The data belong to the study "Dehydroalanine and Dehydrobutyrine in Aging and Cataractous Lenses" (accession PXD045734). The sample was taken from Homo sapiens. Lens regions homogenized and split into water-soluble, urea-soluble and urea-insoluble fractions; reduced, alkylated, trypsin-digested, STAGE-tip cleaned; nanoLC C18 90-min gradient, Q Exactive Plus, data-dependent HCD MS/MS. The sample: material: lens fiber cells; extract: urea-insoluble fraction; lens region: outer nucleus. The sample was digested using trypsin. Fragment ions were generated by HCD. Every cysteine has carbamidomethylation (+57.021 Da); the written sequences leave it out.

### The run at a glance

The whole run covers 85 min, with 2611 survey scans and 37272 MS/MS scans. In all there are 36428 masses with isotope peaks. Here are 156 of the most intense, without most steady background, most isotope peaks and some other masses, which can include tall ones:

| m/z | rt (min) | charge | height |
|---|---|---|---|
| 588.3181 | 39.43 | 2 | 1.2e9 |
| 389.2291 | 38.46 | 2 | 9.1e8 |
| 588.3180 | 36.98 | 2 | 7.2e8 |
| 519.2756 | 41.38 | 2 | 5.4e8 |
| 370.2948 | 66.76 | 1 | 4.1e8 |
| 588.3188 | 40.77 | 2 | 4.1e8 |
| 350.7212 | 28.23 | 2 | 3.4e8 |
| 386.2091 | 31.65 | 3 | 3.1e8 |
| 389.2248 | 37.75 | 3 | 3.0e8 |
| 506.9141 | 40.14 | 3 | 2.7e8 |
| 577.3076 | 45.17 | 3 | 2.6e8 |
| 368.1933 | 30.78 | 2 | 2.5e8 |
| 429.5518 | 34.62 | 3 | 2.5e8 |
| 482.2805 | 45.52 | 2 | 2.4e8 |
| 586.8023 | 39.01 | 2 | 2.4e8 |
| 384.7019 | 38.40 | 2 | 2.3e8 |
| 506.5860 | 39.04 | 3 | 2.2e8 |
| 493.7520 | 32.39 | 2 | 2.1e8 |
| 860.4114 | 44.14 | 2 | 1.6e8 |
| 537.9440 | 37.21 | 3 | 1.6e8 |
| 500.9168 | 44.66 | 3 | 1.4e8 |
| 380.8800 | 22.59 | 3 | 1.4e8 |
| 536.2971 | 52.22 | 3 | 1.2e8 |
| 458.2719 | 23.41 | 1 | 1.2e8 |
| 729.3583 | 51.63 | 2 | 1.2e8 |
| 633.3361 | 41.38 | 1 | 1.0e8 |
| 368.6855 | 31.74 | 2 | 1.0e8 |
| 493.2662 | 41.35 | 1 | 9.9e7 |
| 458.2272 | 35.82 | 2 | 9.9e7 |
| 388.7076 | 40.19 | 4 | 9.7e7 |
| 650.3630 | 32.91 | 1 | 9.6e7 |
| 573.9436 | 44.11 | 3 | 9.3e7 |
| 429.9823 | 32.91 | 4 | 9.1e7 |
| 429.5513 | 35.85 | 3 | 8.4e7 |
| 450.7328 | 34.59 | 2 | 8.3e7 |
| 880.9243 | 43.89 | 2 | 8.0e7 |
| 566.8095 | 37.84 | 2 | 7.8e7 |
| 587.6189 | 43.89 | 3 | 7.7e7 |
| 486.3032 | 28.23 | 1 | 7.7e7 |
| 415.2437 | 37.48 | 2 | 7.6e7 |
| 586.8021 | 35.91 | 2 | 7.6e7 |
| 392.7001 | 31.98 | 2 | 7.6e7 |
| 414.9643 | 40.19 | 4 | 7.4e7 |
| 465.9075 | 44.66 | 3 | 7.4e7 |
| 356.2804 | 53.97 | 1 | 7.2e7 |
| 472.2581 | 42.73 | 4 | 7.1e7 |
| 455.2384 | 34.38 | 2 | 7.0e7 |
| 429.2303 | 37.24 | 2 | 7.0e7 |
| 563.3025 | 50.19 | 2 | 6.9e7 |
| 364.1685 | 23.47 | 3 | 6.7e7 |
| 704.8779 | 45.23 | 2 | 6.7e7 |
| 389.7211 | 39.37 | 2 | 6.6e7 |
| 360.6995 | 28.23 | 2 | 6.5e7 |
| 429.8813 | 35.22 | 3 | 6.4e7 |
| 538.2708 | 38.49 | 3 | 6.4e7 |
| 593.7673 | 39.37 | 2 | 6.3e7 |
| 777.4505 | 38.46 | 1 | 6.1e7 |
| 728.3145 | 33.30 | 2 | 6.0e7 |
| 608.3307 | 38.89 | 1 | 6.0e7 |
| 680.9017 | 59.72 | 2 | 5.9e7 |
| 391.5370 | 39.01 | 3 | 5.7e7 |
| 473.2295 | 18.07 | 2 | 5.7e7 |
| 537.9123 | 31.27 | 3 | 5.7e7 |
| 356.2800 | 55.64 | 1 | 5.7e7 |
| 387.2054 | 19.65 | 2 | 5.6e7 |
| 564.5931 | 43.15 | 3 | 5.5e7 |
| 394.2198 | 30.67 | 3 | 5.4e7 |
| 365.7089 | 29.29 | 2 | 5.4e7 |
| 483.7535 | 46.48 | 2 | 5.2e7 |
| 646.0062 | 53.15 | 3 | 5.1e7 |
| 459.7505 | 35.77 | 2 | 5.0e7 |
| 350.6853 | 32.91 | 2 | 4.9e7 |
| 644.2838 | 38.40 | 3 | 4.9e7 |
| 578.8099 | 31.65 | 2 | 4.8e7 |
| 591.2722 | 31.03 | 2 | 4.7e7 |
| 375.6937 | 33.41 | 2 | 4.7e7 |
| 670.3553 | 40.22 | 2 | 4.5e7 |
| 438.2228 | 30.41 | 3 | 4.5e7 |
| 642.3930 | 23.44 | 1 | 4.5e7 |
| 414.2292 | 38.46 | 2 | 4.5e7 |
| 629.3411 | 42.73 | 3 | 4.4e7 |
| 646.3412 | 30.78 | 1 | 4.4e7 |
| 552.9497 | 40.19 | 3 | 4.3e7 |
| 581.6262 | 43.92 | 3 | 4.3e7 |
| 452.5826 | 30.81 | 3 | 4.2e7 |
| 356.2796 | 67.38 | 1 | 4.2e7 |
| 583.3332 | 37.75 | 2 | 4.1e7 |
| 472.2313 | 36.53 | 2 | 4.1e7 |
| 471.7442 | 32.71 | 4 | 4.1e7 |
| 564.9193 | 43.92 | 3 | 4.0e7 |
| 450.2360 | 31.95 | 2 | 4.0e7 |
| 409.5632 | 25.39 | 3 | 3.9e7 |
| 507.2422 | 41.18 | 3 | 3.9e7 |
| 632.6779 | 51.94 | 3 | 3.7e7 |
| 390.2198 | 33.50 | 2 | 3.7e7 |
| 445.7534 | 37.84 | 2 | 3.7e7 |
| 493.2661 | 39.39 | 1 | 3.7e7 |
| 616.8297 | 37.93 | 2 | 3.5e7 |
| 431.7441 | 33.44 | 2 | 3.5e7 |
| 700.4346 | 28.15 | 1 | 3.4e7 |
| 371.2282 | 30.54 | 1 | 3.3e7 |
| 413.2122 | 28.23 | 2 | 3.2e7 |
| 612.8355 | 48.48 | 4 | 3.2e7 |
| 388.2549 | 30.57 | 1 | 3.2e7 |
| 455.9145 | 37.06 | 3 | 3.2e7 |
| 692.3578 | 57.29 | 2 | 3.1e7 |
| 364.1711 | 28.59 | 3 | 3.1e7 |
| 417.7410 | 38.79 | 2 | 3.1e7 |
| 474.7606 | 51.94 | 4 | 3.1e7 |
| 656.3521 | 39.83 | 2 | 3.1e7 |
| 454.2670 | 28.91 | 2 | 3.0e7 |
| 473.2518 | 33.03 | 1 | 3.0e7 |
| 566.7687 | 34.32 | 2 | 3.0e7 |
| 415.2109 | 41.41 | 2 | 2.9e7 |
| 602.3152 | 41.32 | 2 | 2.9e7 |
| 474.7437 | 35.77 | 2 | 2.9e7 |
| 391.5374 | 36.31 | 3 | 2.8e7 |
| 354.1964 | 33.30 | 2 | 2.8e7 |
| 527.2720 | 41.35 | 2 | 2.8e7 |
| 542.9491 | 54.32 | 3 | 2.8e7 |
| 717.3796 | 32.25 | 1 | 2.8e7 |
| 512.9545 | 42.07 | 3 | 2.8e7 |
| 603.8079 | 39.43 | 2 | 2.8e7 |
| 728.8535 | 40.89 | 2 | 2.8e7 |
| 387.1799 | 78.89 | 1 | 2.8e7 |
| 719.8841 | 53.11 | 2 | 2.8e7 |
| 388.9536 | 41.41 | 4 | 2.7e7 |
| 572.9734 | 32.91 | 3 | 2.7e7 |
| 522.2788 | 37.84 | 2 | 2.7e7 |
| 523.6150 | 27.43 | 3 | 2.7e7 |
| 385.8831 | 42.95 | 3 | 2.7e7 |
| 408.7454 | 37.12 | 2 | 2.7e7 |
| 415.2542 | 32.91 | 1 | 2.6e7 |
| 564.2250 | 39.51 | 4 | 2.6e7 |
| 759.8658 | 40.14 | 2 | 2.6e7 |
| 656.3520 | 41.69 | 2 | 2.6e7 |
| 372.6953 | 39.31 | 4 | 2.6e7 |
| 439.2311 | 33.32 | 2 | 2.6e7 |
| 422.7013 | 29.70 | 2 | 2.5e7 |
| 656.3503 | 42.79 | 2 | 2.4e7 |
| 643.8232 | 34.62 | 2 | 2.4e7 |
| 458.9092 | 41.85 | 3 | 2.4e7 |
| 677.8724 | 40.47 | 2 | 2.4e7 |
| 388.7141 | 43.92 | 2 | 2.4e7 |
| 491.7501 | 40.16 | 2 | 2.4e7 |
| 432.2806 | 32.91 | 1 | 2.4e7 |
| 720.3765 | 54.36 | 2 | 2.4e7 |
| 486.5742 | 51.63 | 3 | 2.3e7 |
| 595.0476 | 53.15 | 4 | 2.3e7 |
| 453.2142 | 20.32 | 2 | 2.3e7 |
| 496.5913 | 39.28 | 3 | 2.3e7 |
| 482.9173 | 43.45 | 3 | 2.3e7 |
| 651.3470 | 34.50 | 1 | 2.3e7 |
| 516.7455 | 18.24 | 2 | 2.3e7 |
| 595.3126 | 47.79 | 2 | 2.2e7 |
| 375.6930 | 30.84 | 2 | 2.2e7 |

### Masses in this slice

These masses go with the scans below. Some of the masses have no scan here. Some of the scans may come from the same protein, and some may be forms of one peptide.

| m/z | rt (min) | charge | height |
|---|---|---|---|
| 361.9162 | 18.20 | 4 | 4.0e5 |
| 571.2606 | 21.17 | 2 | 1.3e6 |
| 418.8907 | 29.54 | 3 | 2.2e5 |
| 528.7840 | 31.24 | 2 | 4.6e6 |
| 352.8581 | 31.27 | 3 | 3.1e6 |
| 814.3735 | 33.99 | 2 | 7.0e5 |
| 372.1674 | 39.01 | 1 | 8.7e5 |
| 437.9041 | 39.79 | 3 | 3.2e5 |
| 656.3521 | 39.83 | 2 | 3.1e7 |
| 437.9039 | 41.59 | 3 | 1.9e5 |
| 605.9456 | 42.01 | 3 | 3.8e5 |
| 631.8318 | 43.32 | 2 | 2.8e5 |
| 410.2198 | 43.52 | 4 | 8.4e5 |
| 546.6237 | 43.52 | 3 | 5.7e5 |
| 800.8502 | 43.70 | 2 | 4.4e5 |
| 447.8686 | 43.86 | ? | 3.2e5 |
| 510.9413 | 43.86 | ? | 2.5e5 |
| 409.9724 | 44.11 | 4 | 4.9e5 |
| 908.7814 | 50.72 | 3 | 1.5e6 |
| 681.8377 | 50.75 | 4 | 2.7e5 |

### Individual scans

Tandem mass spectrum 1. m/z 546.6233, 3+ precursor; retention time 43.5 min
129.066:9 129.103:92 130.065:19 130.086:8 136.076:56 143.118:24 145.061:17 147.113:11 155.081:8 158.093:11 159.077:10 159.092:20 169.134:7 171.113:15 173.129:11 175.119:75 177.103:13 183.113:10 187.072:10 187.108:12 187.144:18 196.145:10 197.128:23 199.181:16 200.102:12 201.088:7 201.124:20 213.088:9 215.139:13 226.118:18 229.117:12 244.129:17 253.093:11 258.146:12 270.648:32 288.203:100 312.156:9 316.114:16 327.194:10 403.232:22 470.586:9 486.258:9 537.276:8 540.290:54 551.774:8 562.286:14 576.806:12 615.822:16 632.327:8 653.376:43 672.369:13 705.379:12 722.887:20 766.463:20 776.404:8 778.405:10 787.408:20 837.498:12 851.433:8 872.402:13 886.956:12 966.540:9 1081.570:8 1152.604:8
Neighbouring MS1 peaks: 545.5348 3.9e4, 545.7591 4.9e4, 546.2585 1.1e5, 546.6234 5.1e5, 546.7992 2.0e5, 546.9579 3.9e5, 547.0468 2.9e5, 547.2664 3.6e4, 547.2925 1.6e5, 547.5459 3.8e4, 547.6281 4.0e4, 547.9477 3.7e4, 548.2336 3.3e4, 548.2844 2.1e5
Peak annotations: 175.12 y1; 288.20 y2; 403.23 y3; 540.29 y4; 270.65 y4^2+; 653.38 y5; 327.19 y5^2+; 766.46 y6; 837.50 y7; 966.54 y8; 1081.57 y9; 1152.60 y10; 576.81 y10^2+; 705.38 y12^2+; 470.59 y12^3+; 229.12 b2; 486.26 b4; 872.40 b8; 158.09 y1-NH3; 632.33 y11-H2O^2+; 201.12 a2; 159.08 internal AD-CO; 187.07 internal AD; 201.09 internal EA; 244.13 internal N[Deamidated]K; 253.09 internal HN[Deamidated]; 258.15 internal KE; 316.11 internal EAD
Proposed sequence: LN[Deamidated]KEADEALLHN[Deamidated]LR
P(correct): 98%
From: Filensin (BFSP1, Q12934)

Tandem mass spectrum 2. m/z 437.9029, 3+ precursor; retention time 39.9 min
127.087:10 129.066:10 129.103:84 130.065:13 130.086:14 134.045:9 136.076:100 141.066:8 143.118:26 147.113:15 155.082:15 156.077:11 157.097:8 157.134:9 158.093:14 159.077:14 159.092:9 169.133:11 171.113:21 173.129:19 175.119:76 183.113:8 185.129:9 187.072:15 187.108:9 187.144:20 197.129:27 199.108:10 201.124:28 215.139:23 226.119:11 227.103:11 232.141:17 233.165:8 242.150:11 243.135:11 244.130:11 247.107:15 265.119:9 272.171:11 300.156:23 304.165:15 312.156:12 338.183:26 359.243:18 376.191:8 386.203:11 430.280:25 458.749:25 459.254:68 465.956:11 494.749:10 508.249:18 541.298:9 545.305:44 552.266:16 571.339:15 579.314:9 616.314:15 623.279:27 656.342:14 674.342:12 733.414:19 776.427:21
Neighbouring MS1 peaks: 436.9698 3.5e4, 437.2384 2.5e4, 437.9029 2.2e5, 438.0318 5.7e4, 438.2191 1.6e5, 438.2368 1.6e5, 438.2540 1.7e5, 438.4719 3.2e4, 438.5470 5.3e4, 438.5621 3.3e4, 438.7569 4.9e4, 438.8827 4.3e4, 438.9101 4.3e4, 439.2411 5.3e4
Peak annotations: 175.12 y1; 359.24 y3; 430.28 y4; 545.31 y5; 674.34 y6; 386.20 y7^2+; 171.11 b2; 300.16 b3; 541.30 b6; 158.09 y1-NH3; 656.34 y6-H2O; 143.12 a2; 226.12 internal AGP; 242.15 internal LAG
Proposed sequence: LGELAGPEDALAR
P(correct): 99%
From: Filensin (BFSP1, Q12934)

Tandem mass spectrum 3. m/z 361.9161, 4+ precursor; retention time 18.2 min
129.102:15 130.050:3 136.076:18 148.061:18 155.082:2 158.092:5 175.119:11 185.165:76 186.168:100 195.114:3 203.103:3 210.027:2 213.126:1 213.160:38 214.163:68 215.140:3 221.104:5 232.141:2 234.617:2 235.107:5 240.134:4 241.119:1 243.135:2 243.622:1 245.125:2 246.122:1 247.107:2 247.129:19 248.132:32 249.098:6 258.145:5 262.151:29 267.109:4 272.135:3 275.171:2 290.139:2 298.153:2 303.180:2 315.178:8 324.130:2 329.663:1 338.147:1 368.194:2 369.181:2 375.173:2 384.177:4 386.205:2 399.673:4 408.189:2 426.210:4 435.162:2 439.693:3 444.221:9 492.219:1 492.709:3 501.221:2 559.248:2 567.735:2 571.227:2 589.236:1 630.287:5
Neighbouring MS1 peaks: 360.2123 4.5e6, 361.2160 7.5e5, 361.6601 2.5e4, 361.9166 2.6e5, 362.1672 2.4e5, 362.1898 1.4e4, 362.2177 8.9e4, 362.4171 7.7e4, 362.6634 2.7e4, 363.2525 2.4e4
Peak annotations: 175.12 y1; 262.15 y2; 444.22 y4; 559.25 y5; 630.29 y6; 384.18 y7^2+; 258.15 b2; 386.21 b3; 408.19 b6^2+; 501.22 b8^2+; 158.09 y1-NH3; 245.13 y2-NH3; 315.18 y3-H2O; 426.21 y4-H2O; 375.17 y7-H2O^2+; 439.69 y8-H2O^2+; 240.13 b2-H2O; 241.12 b2-NH3; 368.19 b3-H2O; 369.18 b3-NH3; 399.67 b6-NH3^2+; 492.22 b8-H2O^2+; 492.71 b8-NH3^2+; 324.13 internal HAD; 338.15 internal EHA; 435.16 internal HADE[Dehydrated]; 136.08 imm. Y
Proposed sequence: KEQYEHADE[Dehydrated]ASR
P(correct): 55%
From: Filensin (BFSP1, Q12934), if the peptide is right

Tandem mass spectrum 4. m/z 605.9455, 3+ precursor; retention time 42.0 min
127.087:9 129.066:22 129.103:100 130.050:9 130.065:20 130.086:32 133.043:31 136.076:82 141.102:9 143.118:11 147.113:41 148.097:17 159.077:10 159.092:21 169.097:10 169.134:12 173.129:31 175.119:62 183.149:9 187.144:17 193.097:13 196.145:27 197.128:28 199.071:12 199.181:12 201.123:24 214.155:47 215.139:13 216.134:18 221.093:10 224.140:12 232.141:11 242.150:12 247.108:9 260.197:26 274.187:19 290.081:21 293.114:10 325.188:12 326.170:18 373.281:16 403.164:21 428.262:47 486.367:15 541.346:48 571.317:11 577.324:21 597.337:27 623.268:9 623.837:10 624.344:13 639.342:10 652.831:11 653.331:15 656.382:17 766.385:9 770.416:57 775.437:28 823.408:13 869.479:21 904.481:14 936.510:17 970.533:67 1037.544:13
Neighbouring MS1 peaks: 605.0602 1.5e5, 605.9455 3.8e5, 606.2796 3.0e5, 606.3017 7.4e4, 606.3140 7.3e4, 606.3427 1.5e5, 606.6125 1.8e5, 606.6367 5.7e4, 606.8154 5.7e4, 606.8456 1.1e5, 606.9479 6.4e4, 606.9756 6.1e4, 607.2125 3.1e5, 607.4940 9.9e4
Peak annotations: 147.11 y1; 260.20 y2; 373.28 y3; 187.14 y3^2+; 486.37 y4; 775.44 y6; 904.48 y7; 216.13 b2; 623.27 b5; 129.10 y1-H2O; 130.09 y1-NH3; 403.16 internal CQ[Deamidated]L; 133.04 imm. C(cam); 136.08 imm. Y
Proposed sequence: SKYEN[Deamidated]ECECQ[Deamidated]LLLK
P(correct): 95%
From: Filensin (BFSP1, Q12934)

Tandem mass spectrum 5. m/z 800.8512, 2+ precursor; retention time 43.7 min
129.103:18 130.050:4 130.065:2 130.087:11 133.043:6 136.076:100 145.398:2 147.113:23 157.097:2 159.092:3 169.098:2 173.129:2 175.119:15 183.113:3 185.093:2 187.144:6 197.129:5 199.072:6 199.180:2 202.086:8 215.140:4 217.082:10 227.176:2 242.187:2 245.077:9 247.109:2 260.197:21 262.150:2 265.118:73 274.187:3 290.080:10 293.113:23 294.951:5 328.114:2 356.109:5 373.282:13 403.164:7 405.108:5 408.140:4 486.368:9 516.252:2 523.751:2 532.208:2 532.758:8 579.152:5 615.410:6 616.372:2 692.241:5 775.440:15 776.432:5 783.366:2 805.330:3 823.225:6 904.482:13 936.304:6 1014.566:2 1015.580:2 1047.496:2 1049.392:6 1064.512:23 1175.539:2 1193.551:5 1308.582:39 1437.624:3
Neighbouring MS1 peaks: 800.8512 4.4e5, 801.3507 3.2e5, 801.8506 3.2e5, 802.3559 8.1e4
Compared with scan 4, this peptide measures about 215.13 Da lighter. Recurring here: that scan's y1, y2, y3, y4, y6 and y7. Moved by the same mass: scan 4's b5 to 408.14 (b3 here).
Peak annotations: 147.11 y1; 260.20 y2; 373.28 y3; 486.37 y4; 615.41 y5; 775.44 y6; 904.48 y7; 1064.51 y8; 532.76 y8^2+; 1193.55 y9; 1308.58 y10; 1437.62 y11; 293.11 b2; 408.14 b3; 129.10 y1-H2O; 130.09 y1-NH3; 242.19 y2-H2O; 523.75 y8-H2O^2+; 1175.54 y9-H2O; 265.12 a2; 199.18 internal LL-CO; 217.08 internal EN[Deamidated]-CO; 227.18 internal LL; 245.08 internal EN[Deamidated]; 290.08 internal EC; 403.16 internal CQ[Deamidated]L; 405.11 internal N[Deamidated]EC; 516.25 internal CQ[Deamidated]LL; 532.21 internal ECQ[Deamidated]L; 579.15 internal ECEC; 133.04 imm. C(cam); 136.08 imm. Y
Proposed sequence: YEN[Deamidated]ECECQ[Deamidated]LLLK
P(correct): 99%
From: Filensin (BFSP1, Q12934)

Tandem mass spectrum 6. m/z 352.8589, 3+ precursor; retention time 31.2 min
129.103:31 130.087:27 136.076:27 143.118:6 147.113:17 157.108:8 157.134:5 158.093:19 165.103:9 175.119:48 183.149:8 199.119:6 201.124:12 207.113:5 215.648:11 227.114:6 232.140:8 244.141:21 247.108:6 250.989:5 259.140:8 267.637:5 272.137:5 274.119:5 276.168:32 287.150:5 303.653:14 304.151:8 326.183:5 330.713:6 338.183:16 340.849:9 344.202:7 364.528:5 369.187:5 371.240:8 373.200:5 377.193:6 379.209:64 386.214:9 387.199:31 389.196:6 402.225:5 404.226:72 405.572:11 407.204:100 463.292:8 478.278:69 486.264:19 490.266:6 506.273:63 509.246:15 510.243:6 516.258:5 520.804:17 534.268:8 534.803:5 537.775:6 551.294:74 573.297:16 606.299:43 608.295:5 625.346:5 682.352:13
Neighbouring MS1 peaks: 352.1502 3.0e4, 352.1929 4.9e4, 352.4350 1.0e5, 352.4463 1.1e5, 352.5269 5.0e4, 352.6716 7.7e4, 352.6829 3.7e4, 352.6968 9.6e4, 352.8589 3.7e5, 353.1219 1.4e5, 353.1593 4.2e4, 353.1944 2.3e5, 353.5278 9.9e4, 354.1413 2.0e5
Peak annotations: 175.12 y1; 276.17 y2; 404.23 y3; 551.29 y4; 244.14 b2; 407.20 b3; 506.27 b4; 157.11 y1-H2O; 158.09 y1-NH3; 259.14 y2-NH3; 386.21 y3-H2O; 387.20 y3-NH3; 534.27 y4-NH3; 267.64 y4-NH3^2+; 227.11 b2-NH3; 389.20 b3-H2O; 379.21 a3; 478.28 a4; 136.08 imm. Y
Proposed sequence: RSYVFQTR
P(correct): 99%
From: Filensin (BFSP1, Q12934)

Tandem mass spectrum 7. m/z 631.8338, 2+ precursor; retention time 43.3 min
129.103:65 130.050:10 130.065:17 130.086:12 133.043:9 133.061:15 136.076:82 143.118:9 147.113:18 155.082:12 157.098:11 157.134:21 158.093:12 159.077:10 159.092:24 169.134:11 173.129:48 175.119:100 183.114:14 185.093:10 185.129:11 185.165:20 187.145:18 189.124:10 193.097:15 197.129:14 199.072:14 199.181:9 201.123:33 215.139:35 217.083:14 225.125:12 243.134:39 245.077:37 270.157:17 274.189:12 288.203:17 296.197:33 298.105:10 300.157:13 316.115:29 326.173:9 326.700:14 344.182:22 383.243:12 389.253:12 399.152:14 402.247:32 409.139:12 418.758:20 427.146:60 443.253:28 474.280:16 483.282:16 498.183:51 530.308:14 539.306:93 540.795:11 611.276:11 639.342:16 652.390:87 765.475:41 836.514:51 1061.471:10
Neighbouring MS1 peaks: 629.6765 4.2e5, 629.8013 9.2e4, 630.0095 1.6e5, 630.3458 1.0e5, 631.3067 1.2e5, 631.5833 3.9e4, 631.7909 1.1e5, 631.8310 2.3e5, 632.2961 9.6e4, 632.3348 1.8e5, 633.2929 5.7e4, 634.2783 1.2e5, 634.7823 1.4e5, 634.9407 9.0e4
Peak annotations: 175.12 y1; 288.20 y2; 402.25 y3; 539.31 y4; 652.39 y5; 326.70 y5^2+; 765.48 y6; 383.24 y6^2+; 836.51 y7; 418.76 y7^2+; 483.28 y8^2+; 540.80 y9^2+; 298.11 b3; 427.15 b4; 498.18 b5; 158.09 y1-NH3; 474.28 y8-H2O^2+; 409.14 b4-H2O; 155.08 a2; 399.15 a4; 157.13 internal AL-CO; 185.13 internal AL; 217.08 internal DE-CO; 245.08 internal DE; 316.12 internal ADE
Proposed sequence: E[Dehydrated]ADEALLHNLR
P(correct): 60%
Next best: EADE[Dehydrated]ALLHNLR [20%]
These differ only in where the modification sits.
From: Filensin (BFSP1, Q12934), if the peptide is right

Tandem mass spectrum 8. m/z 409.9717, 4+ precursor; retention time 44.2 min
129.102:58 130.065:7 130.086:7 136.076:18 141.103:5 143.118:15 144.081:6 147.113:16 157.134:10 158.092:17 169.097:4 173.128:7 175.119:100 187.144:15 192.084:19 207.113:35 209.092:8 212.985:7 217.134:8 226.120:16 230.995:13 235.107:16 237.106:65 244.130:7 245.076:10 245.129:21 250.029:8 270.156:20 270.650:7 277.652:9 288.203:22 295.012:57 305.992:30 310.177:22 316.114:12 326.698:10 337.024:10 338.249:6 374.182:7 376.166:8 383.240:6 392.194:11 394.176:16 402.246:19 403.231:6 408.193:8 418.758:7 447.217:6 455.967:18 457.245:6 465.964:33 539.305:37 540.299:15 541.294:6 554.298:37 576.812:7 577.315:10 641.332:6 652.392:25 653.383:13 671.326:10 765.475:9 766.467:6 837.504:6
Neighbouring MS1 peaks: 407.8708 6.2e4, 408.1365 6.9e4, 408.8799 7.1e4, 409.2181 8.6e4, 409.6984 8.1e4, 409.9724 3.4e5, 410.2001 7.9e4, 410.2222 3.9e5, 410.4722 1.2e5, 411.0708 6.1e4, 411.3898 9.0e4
Against scan 1, this peptide measures about 0.99 Da lighter. Shared peaks include scan 1's y2, y3, y4, y4^2+, y5, y6, y7 and y10^2+.
Peak annotations: 175.12 y1; 288.20 y2; 403.23 y3; 540.30 y4; 270.65 y4^2+; 653.38 y5; 766.47 y6; 837.50 y7; 541.29 y9^2+; 576.81 y10^2+; 641.33 y11^2+; 671.33 b6; 158.09 y1-NH3; 577.32 y10^2+ 13C
Proposed sequence: LNKEADEALLHN[Deamidated]LR
P(correct): 65%
From: Filensin (BFSP1, Q12934), if the peptide is right

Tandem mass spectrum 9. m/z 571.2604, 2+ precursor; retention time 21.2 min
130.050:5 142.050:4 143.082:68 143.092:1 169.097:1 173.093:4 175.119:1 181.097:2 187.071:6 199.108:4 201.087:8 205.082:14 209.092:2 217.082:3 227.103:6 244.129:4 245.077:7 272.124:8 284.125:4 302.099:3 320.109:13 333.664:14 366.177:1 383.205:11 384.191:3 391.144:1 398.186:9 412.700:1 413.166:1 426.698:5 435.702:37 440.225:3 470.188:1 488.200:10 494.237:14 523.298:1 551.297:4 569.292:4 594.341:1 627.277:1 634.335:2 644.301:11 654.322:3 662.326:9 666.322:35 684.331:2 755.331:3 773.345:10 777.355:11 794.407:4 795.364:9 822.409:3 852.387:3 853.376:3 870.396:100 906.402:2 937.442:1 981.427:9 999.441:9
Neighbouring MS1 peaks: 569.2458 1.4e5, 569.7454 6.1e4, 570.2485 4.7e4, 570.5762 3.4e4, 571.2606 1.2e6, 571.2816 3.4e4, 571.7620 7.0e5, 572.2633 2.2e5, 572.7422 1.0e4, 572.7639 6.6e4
Peak annotations: 205.08 y2; 320.11 y3; 391.14 y4; 488.20 y5; 644.30 y6; 773.35 y7; 870.40 y8; 435.70 y8^2+; 999.44 y9; 143.08 b2; 272.12 b3; 654.32 b6; 822.41 b8; 937.44 b9; 187.07 y2-H2O; 302.10 y3-H2O; 470.19 y5-H2O; 627.28 y6-NH3; 755.33 y7-H2O; 852.39 y8-H2O; 853.38 y8-NH3; 426.70 y8-H2O^2+; 981.43 y9-H2O; 244.13 a3; 169.10 internal PA; 173.09 internal AE-CO; 199.11 internal EP-CO; 201.09 internal AE; 209.09 internal EP-H2O; 217.08 internal DE-CO; 227.10 internal EP; 245.08 internal DE; 284.13 internal PAD; 383.21 internal PER; 413.17 internal PADE; 440.23 internal RPAD; 551.30 internal PERPA; 666.32 internal PERPAD
Proposed sequence: AAEPERPADEG
P(correct): 99%
From: Filensin (BFSP1, Q12934)

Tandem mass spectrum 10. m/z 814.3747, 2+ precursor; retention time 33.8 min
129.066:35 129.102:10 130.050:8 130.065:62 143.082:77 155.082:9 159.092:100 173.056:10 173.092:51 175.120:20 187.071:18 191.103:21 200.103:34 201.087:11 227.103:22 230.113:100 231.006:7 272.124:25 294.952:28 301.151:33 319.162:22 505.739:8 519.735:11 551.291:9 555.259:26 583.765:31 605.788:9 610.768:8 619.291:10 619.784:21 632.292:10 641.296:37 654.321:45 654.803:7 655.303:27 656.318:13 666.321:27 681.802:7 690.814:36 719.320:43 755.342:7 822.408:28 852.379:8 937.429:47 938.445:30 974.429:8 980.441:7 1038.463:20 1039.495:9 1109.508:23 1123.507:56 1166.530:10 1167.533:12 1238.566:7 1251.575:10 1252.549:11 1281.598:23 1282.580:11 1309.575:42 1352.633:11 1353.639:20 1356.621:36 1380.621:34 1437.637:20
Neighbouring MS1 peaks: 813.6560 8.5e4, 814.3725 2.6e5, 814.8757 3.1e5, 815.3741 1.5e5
Relative to scan 9, the neutral mass is about 486.23 Da heavier. Shared peaks include that scan's b2, b3, b6, b8 and b9. Shifted by that mass: scan 9's y5 to 974.43 (y10 here), y8 to 1356.62 (y13 here).
Peak annotations: 191.10 y2; 319.16 y4; 974.43 y10; 1356.62 y13; 143.08 b2; 272.12 b3; 654.32 b6; 822.41 b8; 937.43 b9; 1123.51 b11; 1309.58 b12; 655.30 b12^2+; 1380.62 b13; 690.81 b13^2+; 1437.64 b14; 719.32 b14^2+; 173.09 y2-H2O; 230.11 y3-H2O; 301.15 y4-H2O; 681.80 b13-H2O^2+; 1352.63 a13; 129.07 internal AG; 187.07 internal AD; 200.10 internal AGA; 201.09 internal AE; 227.10 internal EP; 551.29 internal PERPA; 666.32 internal PERPAD; 159.09 imm. W
Proposed sequence: AAEPERPADEGWAGAT
P(correct): 99%
From: Filensin (BFSP1, Q12934)

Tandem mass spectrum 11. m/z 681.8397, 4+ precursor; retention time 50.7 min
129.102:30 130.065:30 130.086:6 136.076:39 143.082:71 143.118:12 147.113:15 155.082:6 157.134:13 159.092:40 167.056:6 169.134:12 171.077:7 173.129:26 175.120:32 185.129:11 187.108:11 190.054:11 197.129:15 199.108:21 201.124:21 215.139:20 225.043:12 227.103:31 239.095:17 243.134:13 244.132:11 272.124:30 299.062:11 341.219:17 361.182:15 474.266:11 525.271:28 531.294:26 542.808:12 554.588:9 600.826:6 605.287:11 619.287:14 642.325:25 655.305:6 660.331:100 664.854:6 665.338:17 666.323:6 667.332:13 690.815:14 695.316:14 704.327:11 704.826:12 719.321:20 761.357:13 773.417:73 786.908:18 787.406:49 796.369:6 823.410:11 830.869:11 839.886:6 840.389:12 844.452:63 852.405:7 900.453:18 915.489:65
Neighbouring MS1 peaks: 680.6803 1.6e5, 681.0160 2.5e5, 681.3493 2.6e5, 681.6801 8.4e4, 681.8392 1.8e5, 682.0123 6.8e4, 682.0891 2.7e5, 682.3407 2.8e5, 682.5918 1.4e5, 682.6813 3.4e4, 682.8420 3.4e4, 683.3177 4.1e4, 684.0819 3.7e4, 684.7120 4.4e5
Against scan 10, the neutral mass is about 1096.59 Da heavier. The peaks in common include that scan's b2, b3, b12^2+, b13^2+ and b14^2+.
Peak annotations: 175.12 y1; 361.18 y3; 474.27 y4; 531.29 y5; 660.33 y6; 773.42 y7; 844.45 y8; 915.49 y9; 143.08 b2; 272.12 b3; 655.31 b12^2+; 690.82 b13^2+; 719.32 b14^2+; 642.33 y6-H2O; 796.37 b16-H2O^2+; 839.89 b17-H2O^2+; 244.13 a3; 157.13 internal LA-CO; 173.13 internal SL-CO; 185.13 internal LA; 199.11 internal EP-CO; 201.12 internal SL; 215.14 internal LQ[Deamidated]-CO; 227.10 internal EP; 243.13 internal LQ[Deamidated]; 666.32 internal PERPAD; 159.09 imm. W; 840.39 b17-H2O^2+ 13C
Proposed sequence: AAEPERPADEGWAGATSLAALQ[Deamidated]GLGER
P(correct): 99%
From: Filensin (BFSP1, Q12934)

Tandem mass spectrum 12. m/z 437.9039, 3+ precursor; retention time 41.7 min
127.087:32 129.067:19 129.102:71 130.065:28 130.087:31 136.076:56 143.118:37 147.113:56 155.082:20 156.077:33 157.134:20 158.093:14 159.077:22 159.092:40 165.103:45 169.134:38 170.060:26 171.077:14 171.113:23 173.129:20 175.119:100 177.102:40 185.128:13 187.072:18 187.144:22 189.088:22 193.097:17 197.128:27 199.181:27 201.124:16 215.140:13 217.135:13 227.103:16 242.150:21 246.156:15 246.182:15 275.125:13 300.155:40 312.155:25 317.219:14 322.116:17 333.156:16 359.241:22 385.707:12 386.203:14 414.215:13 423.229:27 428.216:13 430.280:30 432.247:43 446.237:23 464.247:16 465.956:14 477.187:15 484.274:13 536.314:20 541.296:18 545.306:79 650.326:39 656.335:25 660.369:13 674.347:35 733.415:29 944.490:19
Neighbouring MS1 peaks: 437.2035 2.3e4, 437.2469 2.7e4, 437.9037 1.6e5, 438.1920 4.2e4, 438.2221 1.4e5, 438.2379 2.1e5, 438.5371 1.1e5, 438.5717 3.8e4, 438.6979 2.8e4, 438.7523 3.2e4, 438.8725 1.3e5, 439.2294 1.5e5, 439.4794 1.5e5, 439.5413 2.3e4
The same precursor as scan 2, but 2 min later. The peaks in common include that scan's b3, b6, y1, y3, y4, y5, y6 and y7^2+.
Peak annotations: 175.12 y1; 246.16 y2; 359.24 y3; 430.28 y4; 545.31 y5; 674.35 y6; 386.20 y7^2+; 171.11 b2; 300.16 b3; 484.27 b5; 541.30 b6; 158.09 y1-NH3; 656.34 y6-H2O; 143.12 a2; 242.15 internal LAG
Proposed sequence: LGELAGPEDALAR
P(correct): 99%
From: Filensin (BFSP1, Q12934)

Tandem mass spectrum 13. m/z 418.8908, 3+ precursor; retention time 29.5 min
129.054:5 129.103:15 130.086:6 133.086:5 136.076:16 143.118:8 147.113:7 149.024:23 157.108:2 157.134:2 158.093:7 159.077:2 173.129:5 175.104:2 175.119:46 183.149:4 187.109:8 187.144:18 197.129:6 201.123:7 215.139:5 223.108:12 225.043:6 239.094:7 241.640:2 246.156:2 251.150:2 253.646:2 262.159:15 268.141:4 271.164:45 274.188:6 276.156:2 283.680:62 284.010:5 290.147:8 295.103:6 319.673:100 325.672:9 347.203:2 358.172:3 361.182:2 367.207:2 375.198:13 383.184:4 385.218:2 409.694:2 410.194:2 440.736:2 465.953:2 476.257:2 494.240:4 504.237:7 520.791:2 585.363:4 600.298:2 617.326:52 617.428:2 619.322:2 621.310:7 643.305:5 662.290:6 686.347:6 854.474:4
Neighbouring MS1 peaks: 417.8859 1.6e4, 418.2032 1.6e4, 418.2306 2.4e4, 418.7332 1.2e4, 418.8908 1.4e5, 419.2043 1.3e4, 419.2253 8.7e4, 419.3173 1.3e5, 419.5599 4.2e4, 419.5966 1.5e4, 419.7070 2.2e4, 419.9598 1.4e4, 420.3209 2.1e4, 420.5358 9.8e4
Peak annotations: 175.12 y1; 375.20 y3; 504.24 y4; 617.33 y5; 268.14 b2; 367.21 b3; 262.16 b4^2+; 319.67 b5^2+; 440.74 b7^2+; 476.26 b8^2+; 157.11 y1-H2O; 158.09 y1-NH3; 358.17 y3-NH3; 600.30 y5-NH3; 175.10 b3-H2O^2+; 253.65 b4-NH3^2+; 621.31 b5-NH3; 385.22 internal RDL
Proposed sequence: [Gln->pyro-Glu]-QRVRDLEAER
P(correct): 99%
From: Filensin (BFSP1, Q12934)

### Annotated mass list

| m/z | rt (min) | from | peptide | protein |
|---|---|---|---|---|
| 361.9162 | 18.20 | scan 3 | KEQYEHADE[Dehydrated]ASR (uncertain) | BFSP1, if the peptide is right |
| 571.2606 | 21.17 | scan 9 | AAEPERPADEG | BFSP1 |
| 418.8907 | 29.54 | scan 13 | [Gln->pyro-Glu]-QRVRDLEAER | BFSP1 |
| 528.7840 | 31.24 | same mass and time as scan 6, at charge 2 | RSYVFQTR | BFSP1 |
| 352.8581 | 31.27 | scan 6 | RSYVFQTR | BFSP1 |
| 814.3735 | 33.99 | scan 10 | AAEPERPADEGWAGAT | BFSP1 |
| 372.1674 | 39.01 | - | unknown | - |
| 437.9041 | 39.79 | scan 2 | LGELAGPEDALAR | BFSP1 |
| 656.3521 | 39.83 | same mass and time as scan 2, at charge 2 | LGELAGPEDALAR | BFSP1 |
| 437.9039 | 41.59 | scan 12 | LGELAGPEDALAR | BFSP1 |
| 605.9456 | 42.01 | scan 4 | SKYEN[Deamidated]ECECQ[Deamidated]LLLK | BFSP1 |
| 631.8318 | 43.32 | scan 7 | E[Dehydrated]ADEALLHNLR (uncertain) | BFSP1, if the peptide is right |
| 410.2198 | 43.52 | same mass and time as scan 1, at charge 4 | LN[Deamidated]KEADEALLHN[Deamidated]LR | BFSP1 |
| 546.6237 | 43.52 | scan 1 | LN[Deamidated]KEADEALLHN[Deamidated]LR | BFSP1 |
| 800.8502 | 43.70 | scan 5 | YEN[Deamidated]ECECQ[Deamidated]LLLK | BFSP1 |
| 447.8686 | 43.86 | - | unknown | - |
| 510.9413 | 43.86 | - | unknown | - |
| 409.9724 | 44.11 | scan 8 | LNKEADEALLHN[Deamidated]LR (uncertain) | BFSP1, if the peptide is right |
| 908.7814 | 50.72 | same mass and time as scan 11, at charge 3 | AAEPERPADEGWAGATSLAALQ[Deamidated]GLGER | BFSP1 |
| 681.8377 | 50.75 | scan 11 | AAEPERPADEGWAGATSLAALQ[Deamidated]GLGER | BFSP1 |

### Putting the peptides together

- Scans 1, 2, 4, 5, 6, 9, 10, 11, 12 and 13: 9 peptides of Filensin (BFSP1, Q12934). These scans cover residues 4-11, 24-50, 78-90, 97-106, 125-138 and 144-157 of its 665 residues. Scans 3, 7 and 8 may belong here too.